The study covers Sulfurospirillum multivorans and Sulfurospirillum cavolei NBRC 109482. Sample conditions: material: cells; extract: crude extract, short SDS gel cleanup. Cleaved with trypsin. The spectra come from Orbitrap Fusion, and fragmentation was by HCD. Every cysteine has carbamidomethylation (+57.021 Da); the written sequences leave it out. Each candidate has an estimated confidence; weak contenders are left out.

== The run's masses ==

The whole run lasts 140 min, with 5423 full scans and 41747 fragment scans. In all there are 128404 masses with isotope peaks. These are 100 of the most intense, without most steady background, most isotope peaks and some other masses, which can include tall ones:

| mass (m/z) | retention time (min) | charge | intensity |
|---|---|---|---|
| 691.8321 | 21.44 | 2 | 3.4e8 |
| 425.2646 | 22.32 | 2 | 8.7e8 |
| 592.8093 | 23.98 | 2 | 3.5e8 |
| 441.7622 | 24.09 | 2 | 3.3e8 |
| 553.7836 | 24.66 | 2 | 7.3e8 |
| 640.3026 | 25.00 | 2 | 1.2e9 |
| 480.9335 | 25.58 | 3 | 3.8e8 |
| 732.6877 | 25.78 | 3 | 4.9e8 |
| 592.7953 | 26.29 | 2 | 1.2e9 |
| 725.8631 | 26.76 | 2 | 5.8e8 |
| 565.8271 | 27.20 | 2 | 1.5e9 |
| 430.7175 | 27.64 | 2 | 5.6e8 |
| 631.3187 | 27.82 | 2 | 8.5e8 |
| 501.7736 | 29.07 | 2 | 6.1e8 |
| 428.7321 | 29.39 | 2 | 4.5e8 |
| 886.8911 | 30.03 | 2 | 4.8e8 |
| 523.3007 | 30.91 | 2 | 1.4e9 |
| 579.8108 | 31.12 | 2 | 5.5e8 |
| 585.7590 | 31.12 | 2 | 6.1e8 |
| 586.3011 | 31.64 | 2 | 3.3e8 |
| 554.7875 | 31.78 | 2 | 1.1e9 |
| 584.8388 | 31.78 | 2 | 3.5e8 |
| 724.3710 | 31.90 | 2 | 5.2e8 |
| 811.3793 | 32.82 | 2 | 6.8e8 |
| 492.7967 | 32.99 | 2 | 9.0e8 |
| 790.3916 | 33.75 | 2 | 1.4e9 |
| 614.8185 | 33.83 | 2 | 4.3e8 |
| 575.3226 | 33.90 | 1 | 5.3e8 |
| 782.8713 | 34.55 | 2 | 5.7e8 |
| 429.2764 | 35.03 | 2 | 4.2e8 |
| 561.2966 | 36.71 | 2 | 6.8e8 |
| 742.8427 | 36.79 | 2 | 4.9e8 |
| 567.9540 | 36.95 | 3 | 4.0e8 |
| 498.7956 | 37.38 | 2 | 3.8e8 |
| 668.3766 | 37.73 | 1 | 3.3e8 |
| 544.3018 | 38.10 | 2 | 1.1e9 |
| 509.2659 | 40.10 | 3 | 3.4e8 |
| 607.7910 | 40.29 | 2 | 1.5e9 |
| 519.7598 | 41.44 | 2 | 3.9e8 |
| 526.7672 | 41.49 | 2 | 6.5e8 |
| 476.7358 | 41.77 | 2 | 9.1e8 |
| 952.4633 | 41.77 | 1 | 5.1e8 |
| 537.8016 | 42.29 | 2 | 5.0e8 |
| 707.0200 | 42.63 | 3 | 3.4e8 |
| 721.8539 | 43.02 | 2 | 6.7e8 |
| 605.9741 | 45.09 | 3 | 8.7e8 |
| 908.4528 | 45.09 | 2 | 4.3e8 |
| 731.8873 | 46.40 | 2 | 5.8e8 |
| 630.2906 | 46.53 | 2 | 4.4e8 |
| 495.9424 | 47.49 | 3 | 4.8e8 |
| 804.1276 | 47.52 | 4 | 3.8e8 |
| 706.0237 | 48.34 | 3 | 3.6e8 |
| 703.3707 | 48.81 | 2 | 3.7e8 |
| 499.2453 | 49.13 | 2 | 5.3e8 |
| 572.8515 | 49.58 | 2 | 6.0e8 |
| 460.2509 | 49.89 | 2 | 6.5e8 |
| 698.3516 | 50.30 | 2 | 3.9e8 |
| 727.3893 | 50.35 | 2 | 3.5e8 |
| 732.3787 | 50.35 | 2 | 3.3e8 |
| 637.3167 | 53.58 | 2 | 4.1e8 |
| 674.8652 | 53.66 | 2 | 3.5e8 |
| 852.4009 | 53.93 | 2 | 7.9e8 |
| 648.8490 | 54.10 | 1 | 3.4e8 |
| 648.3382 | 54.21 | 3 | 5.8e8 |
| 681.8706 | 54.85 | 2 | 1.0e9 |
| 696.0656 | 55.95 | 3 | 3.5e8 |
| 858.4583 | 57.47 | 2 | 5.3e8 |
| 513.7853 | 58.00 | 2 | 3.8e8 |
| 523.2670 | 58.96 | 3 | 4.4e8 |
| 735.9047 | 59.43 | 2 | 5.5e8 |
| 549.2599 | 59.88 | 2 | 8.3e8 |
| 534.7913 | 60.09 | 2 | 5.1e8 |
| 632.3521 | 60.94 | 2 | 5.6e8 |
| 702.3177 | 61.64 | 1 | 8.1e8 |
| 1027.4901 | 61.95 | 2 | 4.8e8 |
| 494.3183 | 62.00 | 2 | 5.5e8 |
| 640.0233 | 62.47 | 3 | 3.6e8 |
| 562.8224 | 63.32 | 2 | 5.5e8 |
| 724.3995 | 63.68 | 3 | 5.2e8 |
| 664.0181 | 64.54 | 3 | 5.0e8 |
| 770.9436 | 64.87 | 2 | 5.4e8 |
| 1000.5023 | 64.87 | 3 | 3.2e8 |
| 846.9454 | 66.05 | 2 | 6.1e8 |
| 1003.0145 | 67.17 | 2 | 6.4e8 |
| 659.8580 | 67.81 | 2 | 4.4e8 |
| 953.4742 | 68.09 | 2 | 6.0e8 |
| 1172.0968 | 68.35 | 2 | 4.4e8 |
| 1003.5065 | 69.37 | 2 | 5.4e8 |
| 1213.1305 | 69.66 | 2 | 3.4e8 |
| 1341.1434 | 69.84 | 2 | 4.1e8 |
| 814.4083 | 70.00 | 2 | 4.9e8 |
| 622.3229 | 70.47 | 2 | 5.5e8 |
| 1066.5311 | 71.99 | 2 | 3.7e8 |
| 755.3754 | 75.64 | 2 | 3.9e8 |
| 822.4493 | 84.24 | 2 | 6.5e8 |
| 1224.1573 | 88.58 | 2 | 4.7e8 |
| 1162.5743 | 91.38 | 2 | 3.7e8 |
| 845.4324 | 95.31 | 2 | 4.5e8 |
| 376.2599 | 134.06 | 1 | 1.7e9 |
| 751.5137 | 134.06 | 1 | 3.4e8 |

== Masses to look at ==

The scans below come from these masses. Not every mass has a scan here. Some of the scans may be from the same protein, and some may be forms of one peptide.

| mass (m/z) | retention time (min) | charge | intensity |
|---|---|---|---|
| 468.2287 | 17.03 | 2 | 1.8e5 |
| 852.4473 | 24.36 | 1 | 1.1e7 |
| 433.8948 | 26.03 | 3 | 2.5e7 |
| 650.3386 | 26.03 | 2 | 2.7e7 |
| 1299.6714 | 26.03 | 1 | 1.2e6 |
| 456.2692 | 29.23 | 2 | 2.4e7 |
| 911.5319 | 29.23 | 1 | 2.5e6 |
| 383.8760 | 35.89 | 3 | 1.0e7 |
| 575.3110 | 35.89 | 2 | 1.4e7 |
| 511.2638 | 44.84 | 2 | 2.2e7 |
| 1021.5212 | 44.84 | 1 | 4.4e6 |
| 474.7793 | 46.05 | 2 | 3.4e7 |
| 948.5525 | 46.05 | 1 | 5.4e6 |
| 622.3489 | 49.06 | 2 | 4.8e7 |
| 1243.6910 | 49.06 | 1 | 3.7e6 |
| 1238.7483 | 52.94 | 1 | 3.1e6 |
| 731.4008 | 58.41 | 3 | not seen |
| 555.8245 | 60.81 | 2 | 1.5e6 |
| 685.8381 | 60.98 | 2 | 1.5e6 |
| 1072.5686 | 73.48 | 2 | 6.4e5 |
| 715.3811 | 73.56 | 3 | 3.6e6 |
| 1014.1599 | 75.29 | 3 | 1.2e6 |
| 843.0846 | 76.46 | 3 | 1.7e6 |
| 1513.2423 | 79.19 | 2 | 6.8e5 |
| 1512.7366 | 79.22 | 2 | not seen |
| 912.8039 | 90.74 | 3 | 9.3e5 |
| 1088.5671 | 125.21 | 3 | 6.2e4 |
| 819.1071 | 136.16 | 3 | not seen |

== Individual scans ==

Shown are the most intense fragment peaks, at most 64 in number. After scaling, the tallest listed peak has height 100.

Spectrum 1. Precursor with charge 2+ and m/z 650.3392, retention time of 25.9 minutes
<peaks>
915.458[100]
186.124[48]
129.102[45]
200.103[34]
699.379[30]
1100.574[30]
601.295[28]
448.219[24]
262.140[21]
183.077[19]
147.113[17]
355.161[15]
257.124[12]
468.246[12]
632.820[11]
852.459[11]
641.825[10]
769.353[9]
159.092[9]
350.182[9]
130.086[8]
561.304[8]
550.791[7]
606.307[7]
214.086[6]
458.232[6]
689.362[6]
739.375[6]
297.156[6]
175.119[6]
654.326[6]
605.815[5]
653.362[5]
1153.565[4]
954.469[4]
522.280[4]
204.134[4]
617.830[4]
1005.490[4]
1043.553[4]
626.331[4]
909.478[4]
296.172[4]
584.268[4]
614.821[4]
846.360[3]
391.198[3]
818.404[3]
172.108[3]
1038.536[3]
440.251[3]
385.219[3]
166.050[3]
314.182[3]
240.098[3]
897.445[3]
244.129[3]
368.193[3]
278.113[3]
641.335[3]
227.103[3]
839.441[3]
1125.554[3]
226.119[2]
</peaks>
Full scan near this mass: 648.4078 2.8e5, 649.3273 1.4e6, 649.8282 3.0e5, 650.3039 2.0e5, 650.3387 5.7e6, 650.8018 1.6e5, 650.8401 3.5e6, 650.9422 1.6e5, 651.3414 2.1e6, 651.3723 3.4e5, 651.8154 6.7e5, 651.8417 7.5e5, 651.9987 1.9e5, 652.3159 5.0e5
Identified fragments:
147.113,y_1
262.140,y_2
448.219,y_3
561.304,y_4
689.362,y_5
818.404,y_6
915.458,y_7
458.232,y_7++
1043.553,y_8
522.280,y_8++
1100.574,y_9
550.791,y_9++
614.821,y_10++
200.103,b_2
257.124,b_3
385.219,b_4
739.375,b_7
852.459,b_8
1038.536,b_9
1153.565,b_10
129.102,y_1-H2O
130.086,y_1-NH3
244.129,y_2-H2O
897.445,y_7-H2O
605.815,y_10-H2O++
606.307,y_10-NH3++
183.077,b_2-NH3
240.098,b_3-NH3
368.193,b_4-NH3
297.156,b_6-H2O++
172.108,a_2
641.335,p-H2O++
641.825,p-NH3++
186.124,int. GK
227.103,int. PE
314.182,int. QGK
355.161,int. PEQ
468.246,int. PEQI
654.326,int. PEQIW
769.353,int. PEQIWD
159.092,imm(W)
Call: AQGKPEQIWDK, probability 99%
Protein: Elongation factor Ts (tsf, A0AA86DXB7)

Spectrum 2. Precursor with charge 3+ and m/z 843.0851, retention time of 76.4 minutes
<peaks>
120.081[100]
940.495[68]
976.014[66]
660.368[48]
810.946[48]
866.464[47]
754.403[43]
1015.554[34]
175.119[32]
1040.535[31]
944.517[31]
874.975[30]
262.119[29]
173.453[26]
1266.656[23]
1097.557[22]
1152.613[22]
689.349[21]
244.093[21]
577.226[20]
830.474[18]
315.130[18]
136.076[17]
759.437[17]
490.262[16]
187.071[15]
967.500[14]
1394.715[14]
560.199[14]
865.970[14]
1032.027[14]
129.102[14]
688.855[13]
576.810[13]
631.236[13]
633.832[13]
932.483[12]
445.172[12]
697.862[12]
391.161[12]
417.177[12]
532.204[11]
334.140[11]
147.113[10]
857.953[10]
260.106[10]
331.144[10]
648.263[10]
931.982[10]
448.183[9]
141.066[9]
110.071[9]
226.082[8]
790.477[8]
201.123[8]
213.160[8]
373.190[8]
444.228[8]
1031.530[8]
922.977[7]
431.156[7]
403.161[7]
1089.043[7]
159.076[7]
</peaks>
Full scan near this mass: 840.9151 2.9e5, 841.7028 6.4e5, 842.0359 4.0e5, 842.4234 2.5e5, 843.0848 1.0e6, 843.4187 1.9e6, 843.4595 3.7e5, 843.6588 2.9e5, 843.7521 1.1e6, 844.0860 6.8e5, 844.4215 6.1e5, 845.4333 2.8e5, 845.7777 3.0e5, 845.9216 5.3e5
Identified fragments:
175.119,y_1
490.262,y_4
660.368,y_6
759.437,y_7
830.474,y_8
944.517,y_9
1015.554,y_10
1152.613,y_11
576.810,y_11++
1266.656,y_12
633.832,y_12++
1394.715,y_13
697.862,y_13++
754.403,y_14++
810.946,y_15++
874.975,y_16++
940.495,y_17++
976.014,y_18++
1040.535,y_19++
1097.557,y_20++
187.071,b_2
334.140,b_3
448.183,b_4
577.226,b_5
648.263,b_6
688.855,y_13-H2O++
689.349,y_13-NH3++
865.970,y_16-H2O++
866.464,y_16-NH3++
931.982,y_17-NH3++
967.500,y_18-NH3++
1031.530,y_19-H2O++
1032.027,y_19-NH3++
1089.043,y_20-NH3++
431.156,b_4-NH3
560.199,b_5-NH3
631.236,b_6-NH3
159.076,a_2
201.123,int. LS
226.082,int. NE-H2O
244.093,int. NE
260.106,int. MQ
262.119,int. FN
315.130,int. NEA
331.144,int. AMQ
373.190,int. MQL
391.161,int. FNE
444.228,int. AMQL
110.071,imm(H)
120.081,imm(F)
932.483,y_17-NH3++ iso1
Call: ADFNEAMQLLQNHANAVGLSIDR, probability 99%
Protein: DNA polymerase III subunit delta (SMUL_1100, A0AA86AKI5)

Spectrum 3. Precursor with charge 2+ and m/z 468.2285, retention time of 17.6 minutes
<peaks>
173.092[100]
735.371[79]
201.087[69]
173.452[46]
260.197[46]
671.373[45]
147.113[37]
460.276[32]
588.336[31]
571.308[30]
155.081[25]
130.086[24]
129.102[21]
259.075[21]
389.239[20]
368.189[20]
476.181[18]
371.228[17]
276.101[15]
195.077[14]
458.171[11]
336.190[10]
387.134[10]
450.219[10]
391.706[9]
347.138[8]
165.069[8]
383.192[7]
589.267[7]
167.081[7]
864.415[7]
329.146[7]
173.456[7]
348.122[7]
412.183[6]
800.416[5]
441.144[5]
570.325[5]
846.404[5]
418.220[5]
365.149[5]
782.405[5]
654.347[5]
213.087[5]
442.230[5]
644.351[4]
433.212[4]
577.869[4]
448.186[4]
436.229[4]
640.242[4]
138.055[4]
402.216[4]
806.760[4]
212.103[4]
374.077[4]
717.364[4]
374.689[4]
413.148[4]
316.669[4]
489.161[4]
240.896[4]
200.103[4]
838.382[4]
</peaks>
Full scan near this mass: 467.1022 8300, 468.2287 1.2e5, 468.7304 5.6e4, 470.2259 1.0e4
Identified fragments:
147.113,y_1
260.197,y_2
389.239,y_3
460.276,y_4
588.336,y_5
735.371,y_6
368.189,y_6++
864.415,y_7
201.087,b_2
348.122,b_3
476.181,b_4
129.102,y_1-H2O
130.086,y_1-NH3
371.228,y_3-H2O
570.325,y_5-H2O
571.308,y_5-NH3
671.373,y_6-CH4SO
717.364,y_6-H2O
336.190,y_6-CH4SO++
800.416,y_7-CH4SO
846.404,y_7-H2O
412.183,b_4-CH4SO
458.171,b_4-H2O
173.092,a_2
448.186,a_4
436.229,p-CH4SO++
200.103,int. QA
276.101,int. M[Oxidation]Q
329.146,int. QAE
347.138,int. M[Oxidation]QA
442.230,int. QAEL
Call: AEM[Oxidation]QAELK, probability 99%
Protein: Elongation factor Ts (tsf, A0AA86DXB7)

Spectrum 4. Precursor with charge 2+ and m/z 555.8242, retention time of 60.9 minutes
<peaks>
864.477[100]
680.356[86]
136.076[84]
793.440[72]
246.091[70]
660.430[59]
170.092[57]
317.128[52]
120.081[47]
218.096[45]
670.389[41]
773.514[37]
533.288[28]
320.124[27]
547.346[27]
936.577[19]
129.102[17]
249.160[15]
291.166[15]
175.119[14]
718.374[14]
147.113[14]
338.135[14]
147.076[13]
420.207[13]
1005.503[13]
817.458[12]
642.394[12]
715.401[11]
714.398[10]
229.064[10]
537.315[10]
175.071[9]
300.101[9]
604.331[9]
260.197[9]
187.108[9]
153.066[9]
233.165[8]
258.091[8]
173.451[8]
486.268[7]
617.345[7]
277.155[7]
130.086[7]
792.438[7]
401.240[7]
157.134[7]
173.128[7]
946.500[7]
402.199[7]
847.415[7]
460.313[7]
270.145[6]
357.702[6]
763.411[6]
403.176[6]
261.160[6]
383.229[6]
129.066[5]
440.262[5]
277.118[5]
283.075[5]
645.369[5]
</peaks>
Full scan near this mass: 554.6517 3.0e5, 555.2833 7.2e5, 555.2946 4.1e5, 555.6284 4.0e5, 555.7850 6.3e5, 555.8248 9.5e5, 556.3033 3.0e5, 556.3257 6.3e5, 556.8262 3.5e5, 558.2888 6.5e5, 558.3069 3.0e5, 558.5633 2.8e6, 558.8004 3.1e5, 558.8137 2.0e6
Identified fragments:
147.113,y_1
260.197,y_2
460.313,y_4
547.346,y_5
660.430,y_6
773.514,y_7
936.577,y_8
175.071,b_2
338.135,b_3
129.102,y_1-H2O
130.086,y_1-NH3
320.124,b_3-H2O
147.076,a_2
401.240,int. LLSS
136.076,imm(Y)
Call: SSYLLSSLIK, probability 99%
Protein: DNA polymerase III subunit delta (SMUL_1100, A0AA86AKI5)
Likely also present: NMAIFLNMR (2+), giving y_1 175.119, b_2 246.091, b_3 317.128, y_4 533.288, y_5 680.356, y_6 793.440, y_7 864.477

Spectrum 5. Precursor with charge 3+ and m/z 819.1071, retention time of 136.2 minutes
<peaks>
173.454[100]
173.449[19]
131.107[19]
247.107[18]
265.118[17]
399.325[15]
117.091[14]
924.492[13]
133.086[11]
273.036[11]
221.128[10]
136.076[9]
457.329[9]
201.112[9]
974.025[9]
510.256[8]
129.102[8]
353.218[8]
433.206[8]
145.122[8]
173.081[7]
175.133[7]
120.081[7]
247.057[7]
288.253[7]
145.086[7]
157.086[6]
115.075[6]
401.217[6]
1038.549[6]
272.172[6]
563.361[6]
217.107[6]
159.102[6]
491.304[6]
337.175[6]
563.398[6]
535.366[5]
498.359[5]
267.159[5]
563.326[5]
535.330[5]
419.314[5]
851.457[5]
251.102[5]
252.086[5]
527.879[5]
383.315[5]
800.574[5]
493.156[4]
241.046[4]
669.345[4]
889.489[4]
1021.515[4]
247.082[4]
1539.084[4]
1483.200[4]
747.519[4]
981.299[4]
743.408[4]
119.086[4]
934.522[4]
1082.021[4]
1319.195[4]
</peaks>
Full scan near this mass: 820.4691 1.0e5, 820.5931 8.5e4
Identified fragments: no assignments
Call: unassigned

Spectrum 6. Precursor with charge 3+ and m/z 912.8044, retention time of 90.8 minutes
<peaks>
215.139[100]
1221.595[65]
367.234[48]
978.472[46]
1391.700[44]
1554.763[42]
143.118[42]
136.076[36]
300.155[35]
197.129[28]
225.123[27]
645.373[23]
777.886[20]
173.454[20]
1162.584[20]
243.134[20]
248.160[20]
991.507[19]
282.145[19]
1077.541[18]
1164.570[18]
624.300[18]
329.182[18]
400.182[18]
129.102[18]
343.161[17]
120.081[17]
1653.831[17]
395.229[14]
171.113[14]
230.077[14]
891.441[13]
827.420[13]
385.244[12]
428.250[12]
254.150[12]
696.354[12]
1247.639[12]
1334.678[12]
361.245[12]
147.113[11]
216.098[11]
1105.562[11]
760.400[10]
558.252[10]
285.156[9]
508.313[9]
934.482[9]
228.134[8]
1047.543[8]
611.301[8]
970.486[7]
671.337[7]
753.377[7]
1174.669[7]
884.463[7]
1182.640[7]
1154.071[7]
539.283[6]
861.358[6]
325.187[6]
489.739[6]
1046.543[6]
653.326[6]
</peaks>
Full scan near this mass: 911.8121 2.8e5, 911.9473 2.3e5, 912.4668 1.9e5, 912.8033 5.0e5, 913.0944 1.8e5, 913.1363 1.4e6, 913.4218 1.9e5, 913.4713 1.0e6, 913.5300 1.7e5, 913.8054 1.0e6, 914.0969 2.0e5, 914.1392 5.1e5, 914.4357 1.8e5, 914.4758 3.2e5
Identified fragments:
147.113,y_1
248.160,y_2
361.245,y_3
508.313,y_4
645.373,y_5
760.400,y_6
891.441,y_7
978.472,y_8
489.739,y_8++
1077.541,y_9
1164.570,y_10
1221.595,y_11
611.301,y_11++
1334.678,y_12
1391.700,y_13
696.354,y_13++
1554.763,y_14
777.886,y_14++
1653.831,y_15
827.420,y_15++
934.482,y_17++
991.507,y_18++
1105.562,y_20++
1162.584,y_21++
1247.639,y_23++
243.134,b_2
300.155,b_3
970.486,b_9
1182.640,b_11
129.102,y_1-H2O
1154.071,y_21-NH3++
225.123,b_2-H2O
282.145,b_3-H2O
395.229,b_4-H2O
624.300,b_6-H2O
215.139,a_2
143.118,int. IG-CO
171.113,int. IG
216.098,int. NT
228.134,int. IN
230.077,int. ND
285.156,int. GIN
329.182,int. INT
343.161,int. IND
400.182,int. GIND
428.250,int. NTLV
120.081,imm(F)
136.076,imm(Y)
Call: EIGINDINTLVYGLGSVSMDHFITK, probability 99%
Protein: DNA polymerase III subunit delta (SMUL_1100, A0AA86AKI5)

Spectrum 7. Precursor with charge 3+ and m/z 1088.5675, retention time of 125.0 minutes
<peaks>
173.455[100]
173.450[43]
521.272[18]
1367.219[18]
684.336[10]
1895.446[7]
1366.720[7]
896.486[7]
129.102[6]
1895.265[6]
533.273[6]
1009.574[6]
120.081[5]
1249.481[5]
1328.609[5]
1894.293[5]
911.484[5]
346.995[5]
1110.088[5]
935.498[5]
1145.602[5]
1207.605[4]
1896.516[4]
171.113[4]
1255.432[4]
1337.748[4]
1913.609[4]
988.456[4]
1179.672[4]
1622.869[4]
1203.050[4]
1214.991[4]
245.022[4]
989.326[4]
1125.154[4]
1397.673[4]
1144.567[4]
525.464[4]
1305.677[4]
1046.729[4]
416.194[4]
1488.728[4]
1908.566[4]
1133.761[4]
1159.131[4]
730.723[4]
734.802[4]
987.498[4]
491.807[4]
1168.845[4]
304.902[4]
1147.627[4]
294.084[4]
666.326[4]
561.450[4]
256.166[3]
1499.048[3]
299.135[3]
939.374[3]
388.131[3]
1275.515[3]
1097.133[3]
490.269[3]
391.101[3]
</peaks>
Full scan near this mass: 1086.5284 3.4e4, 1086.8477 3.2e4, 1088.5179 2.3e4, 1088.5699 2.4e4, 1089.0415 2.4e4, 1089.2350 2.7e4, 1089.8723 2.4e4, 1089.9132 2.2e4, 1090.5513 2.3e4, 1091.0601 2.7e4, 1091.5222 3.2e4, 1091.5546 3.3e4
Identified fragments: no assignments
Call: none found

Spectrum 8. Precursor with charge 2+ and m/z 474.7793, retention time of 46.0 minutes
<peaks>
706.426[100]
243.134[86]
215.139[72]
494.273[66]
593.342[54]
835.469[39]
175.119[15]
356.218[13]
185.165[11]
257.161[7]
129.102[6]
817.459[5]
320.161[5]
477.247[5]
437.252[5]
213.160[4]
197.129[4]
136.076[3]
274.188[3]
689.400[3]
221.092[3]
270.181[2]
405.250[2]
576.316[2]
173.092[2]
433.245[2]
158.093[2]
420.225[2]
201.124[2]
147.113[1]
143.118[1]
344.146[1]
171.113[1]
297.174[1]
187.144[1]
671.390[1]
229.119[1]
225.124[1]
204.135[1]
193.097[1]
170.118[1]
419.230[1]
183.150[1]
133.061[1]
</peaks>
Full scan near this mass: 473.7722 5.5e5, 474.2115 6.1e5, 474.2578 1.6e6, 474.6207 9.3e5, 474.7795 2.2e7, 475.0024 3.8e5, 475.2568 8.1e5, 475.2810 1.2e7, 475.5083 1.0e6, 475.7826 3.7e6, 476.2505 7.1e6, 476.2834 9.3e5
Identified fragments:
175.119,y_1
274.188,y_2
437.252,y_3
494.273,y_4
593.342,y_5
297.174,y_5++
706.426,y_6
835.469,y_7
243.134,b_2
356.218,b_3
158.093,y_1-NH3
257.161,y_2-NH3
420.225,y_3-NH3
477.247,y_4-NH3
576.316,y_5-NH3
689.400,y_6-NH3
817.459,y_7-H2O
225.124,b_2-H2O
215.139,a_2
185.165,int. LV-CO
193.097,int. GY-CO
213.160,int. LV
221.092,int. GY
270.181,int. LVG
320.161,int. VGY
419.230,int. VGYV
433.245,int. LVGY
136.076,imm(Y)
Call: IELVGYVR, probability 99%
Protein: Elongation factor Ts (tsf, A0AA86DXB7)

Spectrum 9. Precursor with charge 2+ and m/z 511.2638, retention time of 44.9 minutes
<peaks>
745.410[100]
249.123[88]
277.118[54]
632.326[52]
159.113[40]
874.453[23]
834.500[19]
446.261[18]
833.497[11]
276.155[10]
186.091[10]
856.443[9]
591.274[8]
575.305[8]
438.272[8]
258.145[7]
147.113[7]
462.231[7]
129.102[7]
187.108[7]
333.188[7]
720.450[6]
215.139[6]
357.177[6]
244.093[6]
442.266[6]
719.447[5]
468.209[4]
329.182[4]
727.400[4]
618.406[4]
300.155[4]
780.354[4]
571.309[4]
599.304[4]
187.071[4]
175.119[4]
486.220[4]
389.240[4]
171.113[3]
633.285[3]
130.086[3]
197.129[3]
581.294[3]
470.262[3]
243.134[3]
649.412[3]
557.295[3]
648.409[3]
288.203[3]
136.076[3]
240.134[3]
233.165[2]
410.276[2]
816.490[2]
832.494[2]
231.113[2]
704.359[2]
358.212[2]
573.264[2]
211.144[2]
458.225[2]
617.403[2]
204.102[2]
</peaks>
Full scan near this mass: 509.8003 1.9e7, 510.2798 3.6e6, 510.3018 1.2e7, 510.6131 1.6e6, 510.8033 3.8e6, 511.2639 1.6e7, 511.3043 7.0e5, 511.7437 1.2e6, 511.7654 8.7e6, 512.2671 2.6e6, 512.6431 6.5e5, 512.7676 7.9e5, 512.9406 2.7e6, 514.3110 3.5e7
Identified fragments:
147.113,y_1
276.155,y_2
389.240,y_3
446.261,y_4
575.305,y_5
632.326,y_6
745.410,y_7
874.453,y_8
277.118,b_2
633.285,b_6
129.102,y_1-H2O
130.086,y_1-NH3
258.145,y_2-H2O
557.295,y_5-H2O
727.400,y_7-H2O
856.443,y_8-H2O
249.123,a_2
171.113,int. LG
187.071,int. GE
215.139,int. EL-CO
243.134,int. EL
244.093,int. GEG
300.155,int. ELG
357.177,int. LGEG
Call: FELGEGLEK, probability 99%
Protein: Elongation factor Ts (tsf, A0AA86DXB7)

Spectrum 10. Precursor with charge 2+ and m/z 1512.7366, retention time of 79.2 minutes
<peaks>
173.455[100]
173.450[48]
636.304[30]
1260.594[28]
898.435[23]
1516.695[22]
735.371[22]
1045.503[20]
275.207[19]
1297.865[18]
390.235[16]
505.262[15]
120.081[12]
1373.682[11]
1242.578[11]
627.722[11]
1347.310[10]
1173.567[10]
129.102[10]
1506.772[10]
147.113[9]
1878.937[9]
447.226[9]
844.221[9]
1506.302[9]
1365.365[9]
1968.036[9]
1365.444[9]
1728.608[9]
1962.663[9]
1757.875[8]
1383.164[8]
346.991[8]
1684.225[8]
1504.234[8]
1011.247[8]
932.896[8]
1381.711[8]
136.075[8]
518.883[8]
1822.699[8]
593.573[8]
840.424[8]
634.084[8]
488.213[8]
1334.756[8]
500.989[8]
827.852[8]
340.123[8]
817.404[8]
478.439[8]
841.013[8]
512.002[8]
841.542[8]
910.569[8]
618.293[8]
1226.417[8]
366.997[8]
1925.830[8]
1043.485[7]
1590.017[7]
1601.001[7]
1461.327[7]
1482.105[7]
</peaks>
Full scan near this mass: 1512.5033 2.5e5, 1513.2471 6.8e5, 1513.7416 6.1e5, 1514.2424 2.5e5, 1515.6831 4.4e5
Identified fragments:
147.113,y_1
275.207,y_2
390.235,y_3
505.262,y_4
636.304,y_5
735.371,y_6
898.435,y_7
1045.503,y_8
1173.567,y_9
1260.594,y_10
1373.682,y_11
1878.937,y_15
447.226,b_4
129.102,y_1-H2O
618.293,y_5-H2O
1242.578,y_10-H2O
1504.234,p-NH3++
120.081,imm(F)
136.075,imm(Y)
Call: FIADNTQLDQQYTLLSQFYVMDDKK, probability 99%
Protein: Elongation factor Ts (tsf, A0AA86DXB7)

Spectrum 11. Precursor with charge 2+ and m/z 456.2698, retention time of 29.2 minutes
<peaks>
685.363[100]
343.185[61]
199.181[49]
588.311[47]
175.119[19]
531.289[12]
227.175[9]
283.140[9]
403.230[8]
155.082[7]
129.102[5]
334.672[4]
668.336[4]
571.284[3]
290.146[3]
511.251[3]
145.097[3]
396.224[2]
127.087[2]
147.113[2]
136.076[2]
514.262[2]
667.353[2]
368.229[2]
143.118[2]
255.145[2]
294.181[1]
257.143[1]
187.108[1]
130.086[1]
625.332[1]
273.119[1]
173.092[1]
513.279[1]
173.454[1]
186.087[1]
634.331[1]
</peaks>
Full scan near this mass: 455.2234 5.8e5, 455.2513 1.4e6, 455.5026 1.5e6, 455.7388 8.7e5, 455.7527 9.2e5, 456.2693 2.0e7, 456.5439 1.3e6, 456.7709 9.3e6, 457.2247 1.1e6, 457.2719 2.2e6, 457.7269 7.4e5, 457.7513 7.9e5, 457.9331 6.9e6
Identified fragments:
175.119,y_1
290.146,y_2
403.230,y_3
531.289,y_4
588.311,y_5
685.363,y_6
343.185,y_6++
227.175,b_2
273.119,y_2-NH3
513.279,y_4-H2O
514.262,y_4-NH3
257.143,y_4-H2O++
571.284,y_5-NH3
667.353,y_6-H2O
668.336,y_6-NH3
334.672,y_6-NH3++
199.181,a_2
127.087,int. PG-CO
155.082,int. PG
186.087,int. GQ
283.140,int. PGQ
396.224,int. IPGQ
511.251,int. PGQID
Call: IIPGQIDR, probability 99%
Protein: Elongation factor Ts (tsf, A0AA86DXB7)

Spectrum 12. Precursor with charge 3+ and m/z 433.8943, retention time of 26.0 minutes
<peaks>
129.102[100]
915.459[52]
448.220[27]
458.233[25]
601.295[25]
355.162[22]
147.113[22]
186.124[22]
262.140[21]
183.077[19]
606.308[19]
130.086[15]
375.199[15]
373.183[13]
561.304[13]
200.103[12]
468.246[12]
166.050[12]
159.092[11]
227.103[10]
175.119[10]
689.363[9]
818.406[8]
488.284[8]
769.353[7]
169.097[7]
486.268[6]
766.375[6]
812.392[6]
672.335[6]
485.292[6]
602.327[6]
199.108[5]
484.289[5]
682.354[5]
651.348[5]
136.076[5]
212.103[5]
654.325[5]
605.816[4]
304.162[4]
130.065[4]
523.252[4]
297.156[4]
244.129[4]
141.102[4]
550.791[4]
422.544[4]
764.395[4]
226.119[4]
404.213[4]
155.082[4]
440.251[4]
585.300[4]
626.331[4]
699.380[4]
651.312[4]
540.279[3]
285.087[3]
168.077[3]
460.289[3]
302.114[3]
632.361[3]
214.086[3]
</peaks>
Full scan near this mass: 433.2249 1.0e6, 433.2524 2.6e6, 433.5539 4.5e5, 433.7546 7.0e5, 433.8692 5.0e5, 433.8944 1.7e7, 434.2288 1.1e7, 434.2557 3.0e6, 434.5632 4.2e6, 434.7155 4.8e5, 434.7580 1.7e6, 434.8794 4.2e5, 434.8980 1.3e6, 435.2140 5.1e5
The same neutral mass as scan 1, in a different charge state and at about the same time. The peaks in common include scan 1's y_2, y_3, y_4, y_5, y_6, y_7, y_7++ and y_9++.
Identified fragments:
147.113,y_1
262.140,y_2
448.220,y_3
561.304,y_4
689.363,y_5
818.406,y_6
915.459,y_7
458.233,y_7++
550.791,y_9++
200.103,b_2
129.102,y_1-H2O
130.086,y_1-NH3
244.129,y_2-H2O
672.335,y_5-NH3
605.816,y_10-H2O++
606.308,y_10-NH3++
183.077,b_2-NH3
297.156,b_6-H2O++
186.124,int. GK
199.108,int. PE-CO
227.103,int. PE
302.114,int. WD
355.162,int. PEQ
468.246,int. PEQI
654.325,int. PEQIW
769.353,int. PEQIWD
159.092,imm(W)
Call: AQGKPEQIWDK, probability 99%
Protein: Elongation factor Ts (tsf, A0AA86DXB7)

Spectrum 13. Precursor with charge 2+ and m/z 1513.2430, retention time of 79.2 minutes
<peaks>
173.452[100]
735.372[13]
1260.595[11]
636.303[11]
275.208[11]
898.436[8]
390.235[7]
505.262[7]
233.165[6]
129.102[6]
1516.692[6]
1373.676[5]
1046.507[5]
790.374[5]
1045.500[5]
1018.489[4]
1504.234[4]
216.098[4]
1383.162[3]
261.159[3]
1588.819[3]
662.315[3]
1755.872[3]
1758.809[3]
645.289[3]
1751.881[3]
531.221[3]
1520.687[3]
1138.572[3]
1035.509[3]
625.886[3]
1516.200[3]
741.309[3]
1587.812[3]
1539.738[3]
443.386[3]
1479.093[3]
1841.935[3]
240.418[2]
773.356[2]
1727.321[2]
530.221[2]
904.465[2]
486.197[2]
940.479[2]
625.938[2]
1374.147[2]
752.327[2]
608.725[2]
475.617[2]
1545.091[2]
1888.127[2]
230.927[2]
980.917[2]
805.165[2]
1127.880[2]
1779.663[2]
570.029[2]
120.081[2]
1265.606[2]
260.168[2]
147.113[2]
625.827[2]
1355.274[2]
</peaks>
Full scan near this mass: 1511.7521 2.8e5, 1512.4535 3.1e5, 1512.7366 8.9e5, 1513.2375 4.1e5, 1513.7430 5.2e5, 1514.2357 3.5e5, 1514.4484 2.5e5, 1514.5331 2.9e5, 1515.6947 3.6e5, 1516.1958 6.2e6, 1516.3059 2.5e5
Identified fragments:
147.113,y_1
275.208,y_2
390.235,y_3
505.262,y_4
636.303,y_5
735.372,y_6
898.436,y_7
1045.500,y_8
1260.595,y_10
1373.676,y_11
1587.812,y_13
261.159,b_2
662.315,b_6
790.374,b_7
1018.489,b_9
129.102,y_1-H2O
1374.147,y_23-NH3++
645.289,b_6-NH3
233.165,a_2
1504.234,p-NH3++
120.081,imm(F)
1046.507,y_8 iso1
1588.819,y_13 iso1
Call: FIADNTQLDQQYTLLSQFYVMDDKK via the M+1 peak, probability 98%
Protein: Elongation factor Ts (tsf, A0AA86DXB7)

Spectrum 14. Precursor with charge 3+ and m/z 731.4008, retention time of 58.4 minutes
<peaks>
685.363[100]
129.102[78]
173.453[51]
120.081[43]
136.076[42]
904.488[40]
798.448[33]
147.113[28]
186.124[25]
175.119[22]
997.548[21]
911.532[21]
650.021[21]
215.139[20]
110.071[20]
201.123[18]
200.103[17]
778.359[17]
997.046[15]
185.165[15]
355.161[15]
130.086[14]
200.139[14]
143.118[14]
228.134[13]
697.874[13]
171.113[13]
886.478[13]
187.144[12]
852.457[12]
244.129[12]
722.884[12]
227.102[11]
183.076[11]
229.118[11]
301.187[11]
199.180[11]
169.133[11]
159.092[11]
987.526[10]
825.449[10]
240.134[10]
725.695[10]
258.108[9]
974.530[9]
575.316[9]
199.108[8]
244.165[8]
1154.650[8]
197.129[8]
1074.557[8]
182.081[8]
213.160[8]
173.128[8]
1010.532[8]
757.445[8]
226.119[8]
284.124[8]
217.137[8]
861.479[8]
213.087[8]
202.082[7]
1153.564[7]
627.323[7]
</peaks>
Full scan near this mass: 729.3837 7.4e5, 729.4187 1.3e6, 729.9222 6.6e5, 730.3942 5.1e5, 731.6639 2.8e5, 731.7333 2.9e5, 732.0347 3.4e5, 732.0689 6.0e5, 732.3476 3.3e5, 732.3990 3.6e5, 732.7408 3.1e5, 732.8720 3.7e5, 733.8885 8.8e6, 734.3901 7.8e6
Against scan 1, the neutral mass is about 892.52 Da heavier. Shared peaks include scan 1's b_2, b_8 and b_10. Shifted by that mass, divided by the ion's charge: scan 1's y_2 to 1154.650 (y_10 here), y_7++ to 904.488 (y_15++ here), y_9++ to 997.046 (y_17++ here).
Identified fragments:
175.119,y_1
685.363,y_6
798.448,y_7
911.532,y_8
1154.650,y_10
904.488,y_15++
997.046,y_17++
200.103,b_2
852.457,b_8
1153.564,b_10
697.874,b_12++
183.076,b_2-NH3
886.478,b_16-H2O++
355.161,int. PEQ
159.092,imm(W)
997.548,y_17++ iso1
Call: AQGKPEQIWDKIIPGQIDR, probability 99%
Protein: Elongation factor Ts (tsf, A0AA86DXB7)

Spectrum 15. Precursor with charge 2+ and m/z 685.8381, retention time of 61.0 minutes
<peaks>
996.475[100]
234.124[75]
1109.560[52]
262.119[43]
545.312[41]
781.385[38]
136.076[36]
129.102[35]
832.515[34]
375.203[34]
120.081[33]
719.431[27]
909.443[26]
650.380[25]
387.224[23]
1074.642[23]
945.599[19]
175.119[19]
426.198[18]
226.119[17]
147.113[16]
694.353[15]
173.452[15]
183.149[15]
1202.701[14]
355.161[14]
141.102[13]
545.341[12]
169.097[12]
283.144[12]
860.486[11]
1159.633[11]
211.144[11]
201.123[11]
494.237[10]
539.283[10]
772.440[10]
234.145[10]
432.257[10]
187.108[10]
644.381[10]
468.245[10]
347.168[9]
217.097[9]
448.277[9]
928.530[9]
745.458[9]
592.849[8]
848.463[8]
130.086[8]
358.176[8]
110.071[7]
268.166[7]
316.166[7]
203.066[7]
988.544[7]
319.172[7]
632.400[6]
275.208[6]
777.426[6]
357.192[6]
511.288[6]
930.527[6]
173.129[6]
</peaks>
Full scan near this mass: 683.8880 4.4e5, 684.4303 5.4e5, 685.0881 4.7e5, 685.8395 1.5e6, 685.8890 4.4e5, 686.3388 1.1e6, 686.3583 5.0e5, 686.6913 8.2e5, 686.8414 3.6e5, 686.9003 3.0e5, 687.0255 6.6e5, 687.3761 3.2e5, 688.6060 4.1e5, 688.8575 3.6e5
Identified fragments:
175.119,y_1
347.168,y_3
494.237,y_4
694.353,y_6
781.385,y_7
909.443,y_8
996.475,y_9
1109.560,y_10
262.119,b_2
375.203,b_3
357.192,b_3-H2O
358.176,b_3-NH3
234.124,a_2
173.129,int. LS-CO
201.123,int. LS
120.081,imm(F)
Call: NFLSQSSLFGDR, probability 99%
Protein: DNA polymerase III subunit delta (SMUL_1100, A0AA86AKI5)
Likely also present: APQEIISALTLSK (2+), giving y_1 147.113, b_2 169.097, y_2 234.145, b_4 426.198, y_4 448.277, b_5 539.283, y_6 632.400, y_7 719.431, y_8 832.515, y_9 945.599, y_10 1074.642, y_11 1202.701

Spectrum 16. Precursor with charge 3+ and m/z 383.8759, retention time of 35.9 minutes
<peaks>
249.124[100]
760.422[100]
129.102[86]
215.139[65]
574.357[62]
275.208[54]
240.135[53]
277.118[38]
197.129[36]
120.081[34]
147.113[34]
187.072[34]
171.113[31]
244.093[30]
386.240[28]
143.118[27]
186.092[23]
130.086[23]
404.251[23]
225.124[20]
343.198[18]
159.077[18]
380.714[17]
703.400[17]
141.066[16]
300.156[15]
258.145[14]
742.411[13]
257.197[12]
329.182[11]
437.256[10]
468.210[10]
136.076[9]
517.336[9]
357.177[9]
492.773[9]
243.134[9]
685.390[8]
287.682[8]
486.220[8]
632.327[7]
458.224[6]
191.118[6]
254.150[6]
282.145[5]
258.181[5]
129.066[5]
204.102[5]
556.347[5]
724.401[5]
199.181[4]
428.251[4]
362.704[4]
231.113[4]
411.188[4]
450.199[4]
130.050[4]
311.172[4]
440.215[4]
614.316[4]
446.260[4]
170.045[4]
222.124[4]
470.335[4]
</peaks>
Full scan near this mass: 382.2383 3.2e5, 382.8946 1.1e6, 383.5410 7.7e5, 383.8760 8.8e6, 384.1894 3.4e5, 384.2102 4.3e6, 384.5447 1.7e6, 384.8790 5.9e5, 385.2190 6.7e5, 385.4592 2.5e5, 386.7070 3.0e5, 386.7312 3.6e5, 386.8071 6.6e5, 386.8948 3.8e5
Relative to scan 9, this peptide measures about 128.09 Da heavier. Shared peaks include that scan's b_2 and y_1. Shifted by that mass: that scan's y_2 to 404.251 (y_3 here), y_3 to 517.336 (y_4 here), y_4 to 574.357 (y_5 here), y_5 to 703.400 (y_6 here), y_6 to 760.422 (y_7 here).
Identified fragments:
147.113,y_1
275.208,y_2
404.251,y_3
517.336,y_4
574.357,y_5
287.682,y_5++
703.400,y_6
760.422,y_7
380.714,y_7++
437.256,y_8++
277.118,b_2
129.102,y_1-H2O
130.086,y_1-NH3
257.197,y_2-H2O
258.181,y_2-NH3
386.240,y_3-H2O
556.347,y_5-H2O
685.390,y_6-H2O
343.198,y_6-H2O++
742.411,y_7-H2O
428.251,y_8-H2O++
492.773,y_9-H2O++
249.124,a_2
143.118,int. LG-CO
159.077,int. GE-CO
171.113,int. LG
187.072,int. GE
215.139,int. EL-CO
225.124,int. EL-H2O
240.135,int. EK-H2O
243.134,int. EL
244.093,int. GEG
258.145,int. EK
282.145,int. ELG-H2O
300.156,int. ELG
357.177,int. LGEG
120.081,imm(F)
Call: FELGEGLEKK, probability 99%
Protein: Elongation factor Ts (tsf, A0AA86DXB7)

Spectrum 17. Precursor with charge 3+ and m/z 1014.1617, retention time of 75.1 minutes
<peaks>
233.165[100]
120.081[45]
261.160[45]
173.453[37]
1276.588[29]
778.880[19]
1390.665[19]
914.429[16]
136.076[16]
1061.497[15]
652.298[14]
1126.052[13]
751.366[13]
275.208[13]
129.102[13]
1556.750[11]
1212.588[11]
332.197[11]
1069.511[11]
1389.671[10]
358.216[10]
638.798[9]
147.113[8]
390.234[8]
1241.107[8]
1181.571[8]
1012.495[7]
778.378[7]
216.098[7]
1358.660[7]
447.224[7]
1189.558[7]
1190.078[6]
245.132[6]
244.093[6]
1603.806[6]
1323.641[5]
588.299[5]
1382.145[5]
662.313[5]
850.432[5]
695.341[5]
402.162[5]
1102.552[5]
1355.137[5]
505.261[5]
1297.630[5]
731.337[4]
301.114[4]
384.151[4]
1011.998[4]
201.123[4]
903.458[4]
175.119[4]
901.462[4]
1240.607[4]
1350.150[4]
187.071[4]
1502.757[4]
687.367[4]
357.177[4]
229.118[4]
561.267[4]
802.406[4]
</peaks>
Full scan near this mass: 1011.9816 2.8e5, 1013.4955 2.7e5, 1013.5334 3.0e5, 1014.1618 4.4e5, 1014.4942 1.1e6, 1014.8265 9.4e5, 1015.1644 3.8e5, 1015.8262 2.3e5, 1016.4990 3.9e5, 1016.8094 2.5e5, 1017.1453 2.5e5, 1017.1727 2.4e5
Compared with scan 10, the neutral mass is about 16.00 Da heavier. The peaks in common include scan 10's b_4, y_1, y_2, y_3 and y_4. Moved by the same mass: that scan's y_5 to 652.298, y_6 to 751.366, y_7 to 914.429, y_8 to 1061.497, y_9 to 1189.558.
Identified fragments:
147.113,y_1
275.208,y_2
390.234,y_3
505.261,y_4
652.298,y_5
751.366,y_6
914.429,y_7
1061.497,y_8
1189.558,y_9
1276.588,y_10
638.798,y_10++
1389.671,y_11
695.341,y_11++
1502.757,y_12
1603.806,y_13
802.406,y_13++
1011.998,y_16++
1069.511,y_17++
1126.052,y_18++
1190.078,y_19++
1240.607,y_20++
1297.630,y_21++
1355.137,y_22++
1390.665,y_23++
261.160,b_2
332.197,b_3
447.224,b_4
561.267,b_5
662.313,b_6
903.458,b_8
129.102,y_1-H2O
588.299,y_5-CH4SO
687.367,y_6-CH4SO
850.432,y_7-CH4SO
1212.588,y_10-CH4SO
1181.571,y_19-NH3++
1358.660,y_23-CH4SO++
1382.145,y_23-NH3++
233.165,a_2
187.071,int. AD
201.123,int. LS
216.098,int. NT
229.118,int. LD
244.093,int. DQ
301.114,int. ADN
357.177,int. QLD
402.162,int. ADNT
120.081,imm(F)
136.076,imm(Y)
1012.495,y_16++ iso1
1241.107,y_20++ iso1
Call: FIADNTQLDQQYTLLSQFYVM[Oxidation]DDKK, probability 99%
Protein: Elongation factor Ts (tsf, A0AA86DXB7)

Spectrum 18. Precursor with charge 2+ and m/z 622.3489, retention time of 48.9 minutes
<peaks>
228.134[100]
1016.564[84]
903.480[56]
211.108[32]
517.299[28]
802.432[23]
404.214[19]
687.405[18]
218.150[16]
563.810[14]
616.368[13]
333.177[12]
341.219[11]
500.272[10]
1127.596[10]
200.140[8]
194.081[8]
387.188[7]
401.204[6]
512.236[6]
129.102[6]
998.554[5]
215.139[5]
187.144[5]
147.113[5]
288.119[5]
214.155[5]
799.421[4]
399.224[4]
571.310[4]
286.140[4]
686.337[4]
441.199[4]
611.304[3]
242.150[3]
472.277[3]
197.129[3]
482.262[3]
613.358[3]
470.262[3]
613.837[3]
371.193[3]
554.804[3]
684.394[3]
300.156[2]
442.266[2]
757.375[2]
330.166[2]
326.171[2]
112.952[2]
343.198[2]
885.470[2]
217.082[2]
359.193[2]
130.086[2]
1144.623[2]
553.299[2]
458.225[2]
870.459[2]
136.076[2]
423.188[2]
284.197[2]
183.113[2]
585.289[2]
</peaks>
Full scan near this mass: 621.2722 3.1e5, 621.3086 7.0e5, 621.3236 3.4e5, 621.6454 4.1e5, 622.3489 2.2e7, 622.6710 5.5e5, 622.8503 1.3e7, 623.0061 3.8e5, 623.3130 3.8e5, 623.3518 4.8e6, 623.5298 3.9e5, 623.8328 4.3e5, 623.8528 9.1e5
Identified fragments:
147.113,y_1
218.150,y_2
333.177,y_3
404.214,y_4
517.299,y_5
616.368,y_6
687.405,y_7
802.432,y_8
903.480,y_9
1016.564,y_10
1144.623,y_11
228.134,b_2
341.219,b_3
442.266,b_4
129.102,y_1-H2O
130.086,y_1-NH3
387.188,y_4-NH3
500.272,y_5-NH3
885.470,y_9-H2O
998.554,y_10-H2O
1127.596,y_11-NH3
563.810,y_11-H2O++
211.108,b_2-NH3
611.304,b_6-NH3
200.140,a_2
613.837,p-NH3++
187.144,int. LT-CO
197.129,int. LT-H2O
215.139,int. LT
217.082,int. TD
284.197,int. AVL
286.140,int. DAV
288.119,int. TDA
300.156,int. LAD
330.166,int. LTD
343.198,int. QLT
399.224,int. DAVL
401.204,int. LTDA
458.225,int. QLTD
Call: VQLTDAVLADAK, probability 99%
Protein: Elongation factor Ts (tsf, A0AA86DXB7)
Likely also present: IGAEDVTVALEK (2+), giving b_3 242.150, b_4 371.193, b_6 585.289, b_7 686.337

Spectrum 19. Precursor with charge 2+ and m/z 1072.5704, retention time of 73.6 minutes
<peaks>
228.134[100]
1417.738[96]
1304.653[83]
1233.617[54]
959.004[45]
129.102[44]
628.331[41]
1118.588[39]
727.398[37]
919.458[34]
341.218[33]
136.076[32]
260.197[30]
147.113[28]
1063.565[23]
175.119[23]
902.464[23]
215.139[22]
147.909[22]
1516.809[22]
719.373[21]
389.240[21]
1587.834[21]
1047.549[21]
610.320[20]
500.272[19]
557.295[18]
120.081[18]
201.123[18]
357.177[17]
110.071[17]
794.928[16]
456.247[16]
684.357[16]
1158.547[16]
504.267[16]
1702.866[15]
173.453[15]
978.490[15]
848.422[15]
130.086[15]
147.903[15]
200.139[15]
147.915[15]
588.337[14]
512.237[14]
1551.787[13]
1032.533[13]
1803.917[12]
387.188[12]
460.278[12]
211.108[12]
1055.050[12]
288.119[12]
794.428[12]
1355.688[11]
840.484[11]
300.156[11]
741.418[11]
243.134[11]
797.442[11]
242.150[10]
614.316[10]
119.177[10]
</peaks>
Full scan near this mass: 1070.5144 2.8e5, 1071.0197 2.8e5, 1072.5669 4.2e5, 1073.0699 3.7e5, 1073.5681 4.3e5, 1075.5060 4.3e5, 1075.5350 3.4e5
Relative to scan 18, this peptide measures about 900.44 Da heavier. Shared peaks include that scan's b_2, b_3 and y_1. Shifted by that mass: scan 18's y_2 to 1118.588 (y_10 here), y_3 to 1233.617 (y_11 here), y_4 to 1304.653 (y_12 here), y_5 to 1417.738 (y_13 here), y_6 to 1516.809 (y_14 here).
Identified fragments:
147.113,y_1
260.197,y_2
389.240,y_3
460.278,y_4
588.337,y_5
719.373,y_6
848.422,y_7
919.458,y_8
1047.549,y_9
1118.588,y_10
1233.617,y_11
1304.653,y_12
1417.738,y_13
1516.809,y_14
1587.834,y_15
794.428,y_15++
1702.866,y_16
1803.917,y_17
902.464,y_17++
959.004,y_18++
228.134,b_2
341.218,b_3
557.295,b_5
628.331,b_6
727.398,b_7
840.484,b_8
129.102,y_1-H2O
130.086,y_1-NH3
211.108,b_2-NH3
610.320,b_6-H2O
200.139,a_2
1063.565,p-H2O++
215.139,int. LT
242.150,int. QL
243.134,int. EL
288.119,int. TDA
300.156,int. LAD
387.188,int. TDAV
794.928,y_15++ iso1
Call: VQLTDAVLADAKAEMQAELK, probability 99%
Protein: Elongation factor Ts (tsf, A0AA86DXB7)

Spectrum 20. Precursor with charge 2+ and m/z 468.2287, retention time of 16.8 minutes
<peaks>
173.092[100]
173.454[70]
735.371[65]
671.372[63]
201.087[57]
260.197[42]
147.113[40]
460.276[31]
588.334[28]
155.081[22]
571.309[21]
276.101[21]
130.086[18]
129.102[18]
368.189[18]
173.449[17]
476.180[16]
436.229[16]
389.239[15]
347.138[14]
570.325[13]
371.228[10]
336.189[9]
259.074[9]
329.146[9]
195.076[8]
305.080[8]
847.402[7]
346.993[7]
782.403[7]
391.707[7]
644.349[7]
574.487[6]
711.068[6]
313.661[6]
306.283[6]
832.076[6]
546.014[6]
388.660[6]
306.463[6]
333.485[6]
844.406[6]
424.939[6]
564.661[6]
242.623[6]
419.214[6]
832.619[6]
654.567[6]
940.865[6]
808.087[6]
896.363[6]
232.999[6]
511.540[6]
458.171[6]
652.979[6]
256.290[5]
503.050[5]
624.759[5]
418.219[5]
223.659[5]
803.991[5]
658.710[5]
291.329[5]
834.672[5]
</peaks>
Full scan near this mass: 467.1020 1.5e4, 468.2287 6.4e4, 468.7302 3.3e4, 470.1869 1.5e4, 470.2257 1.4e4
The same precursor as scan 3. Shared peaks include scan 3's b_4, y_1, y_2, y_3, y_4, y_5, y_6 and y_6++.
Identified fragments:
147.113,y_1
260.197,y_2
389.239,y_3
460.276,y_4
588.334,y_5
735.371,y_6
368.189,y_6++
201.087,b_2
476.180,b_4
129.102,y_1-H2O
130.086,y_1-NH3
371.228,y_3-H2O
570.325,y_5-H2O
571.309,y_5-NH3
671.372,y_6-CH4SO
336.189,y_6-CH4SO++
458.171,b_4-H2O
173.092,a_2
436.229,p-CH4SO++
276.101,int. M[Oxidation]Q
329.146,int. QAE
347.138,int. M[Oxidation]QA
Call: AEM[Oxidation]QAELK, probability 99%
Protein: Elongation factor Ts (tsf, A0AA86DXB7)

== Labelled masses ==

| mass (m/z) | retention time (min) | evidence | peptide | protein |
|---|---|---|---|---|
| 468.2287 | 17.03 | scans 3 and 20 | AEM[Oxidation]QAELK | tsf |
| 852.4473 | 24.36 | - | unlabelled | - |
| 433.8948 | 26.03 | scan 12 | AQGKPEQIWDK | tsf |
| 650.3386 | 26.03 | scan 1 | AQGKPEQIWDK | tsf |
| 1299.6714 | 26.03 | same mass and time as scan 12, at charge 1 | AQGKPEQIWDK | tsf |
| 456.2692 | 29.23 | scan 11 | IIPGQIDR | tsf |
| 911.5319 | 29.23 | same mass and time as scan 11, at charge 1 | IIPGQIDR | tsf |
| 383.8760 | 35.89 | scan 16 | FELGEGLEKK | tsf |
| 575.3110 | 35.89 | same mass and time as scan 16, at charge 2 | FELGEGLEKK | tsf |
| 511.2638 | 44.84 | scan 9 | FELGEGLEK | tsf |
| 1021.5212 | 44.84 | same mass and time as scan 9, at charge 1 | FELGEGLEK | tsf |
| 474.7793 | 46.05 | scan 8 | IELVGYVR | tsf |
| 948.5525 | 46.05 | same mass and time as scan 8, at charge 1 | IELVGYVR | tsf |
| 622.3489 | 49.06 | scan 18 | VQLTDAVLADAK | tsf |
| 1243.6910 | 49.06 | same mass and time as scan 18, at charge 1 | VQLTDAVLADAK | tsf |
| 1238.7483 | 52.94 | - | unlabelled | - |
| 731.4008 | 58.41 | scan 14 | AQGKPEQIWDKIIPGQIDR | tsf |
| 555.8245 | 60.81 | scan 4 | SSYLLSSLIK | DNA polymerase III subunit delta (A0AA86AKI5) |
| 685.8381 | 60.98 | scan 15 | NFLSQSSLFGDR | DNA polymerase III subunit delta (A0AA86AKI5) |
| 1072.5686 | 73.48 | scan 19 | VQLTDAVLADAKAEMQAELK | tsf |
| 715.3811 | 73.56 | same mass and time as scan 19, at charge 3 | VQLTDAVLADAKAEMQAELK | tsf |
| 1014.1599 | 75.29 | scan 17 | FIADNTQLDQQYTLLSQFYVM[Oxidation]DDKK | tsf |
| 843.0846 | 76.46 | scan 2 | ADFNEAMQLLQNHANAVGLSIDR | DNA polymerase III subunit delta (A0AA86AKI5) |
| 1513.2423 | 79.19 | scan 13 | FIADNTQLDQQYTLLSQFYVMDDKK via the M+1 peak | tsf |
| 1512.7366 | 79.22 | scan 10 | FIADNTQLDQQYTLLSQFYVMDDKK | tsf |
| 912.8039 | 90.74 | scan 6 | EIGINDINTLVYGLGSVSMDHFITK | DNA polymerase III subunit delta (A0AA86AKI5) |
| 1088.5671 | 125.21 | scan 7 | unlabelled | - |
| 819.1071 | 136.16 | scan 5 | unlabelled | - |

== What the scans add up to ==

- Scans 1, 3, 8, 9, 10, 11, 12, 13, 14, 16, 17, 18, 19 and 20: 10 peptides of Elongation factor Ts (tsf, A0AA86DXB7). These scans cover residues 245-308 and 325-342 of its 355 residues.
- Scans 2, 4, 6 and 15: 4 peptides of DNA polymerase III subunit delta (SMUL_1100, A0AA86AKI5). These scans cover residues 62-73, 136-158, 188-212 and 314-323 of its 328 residues.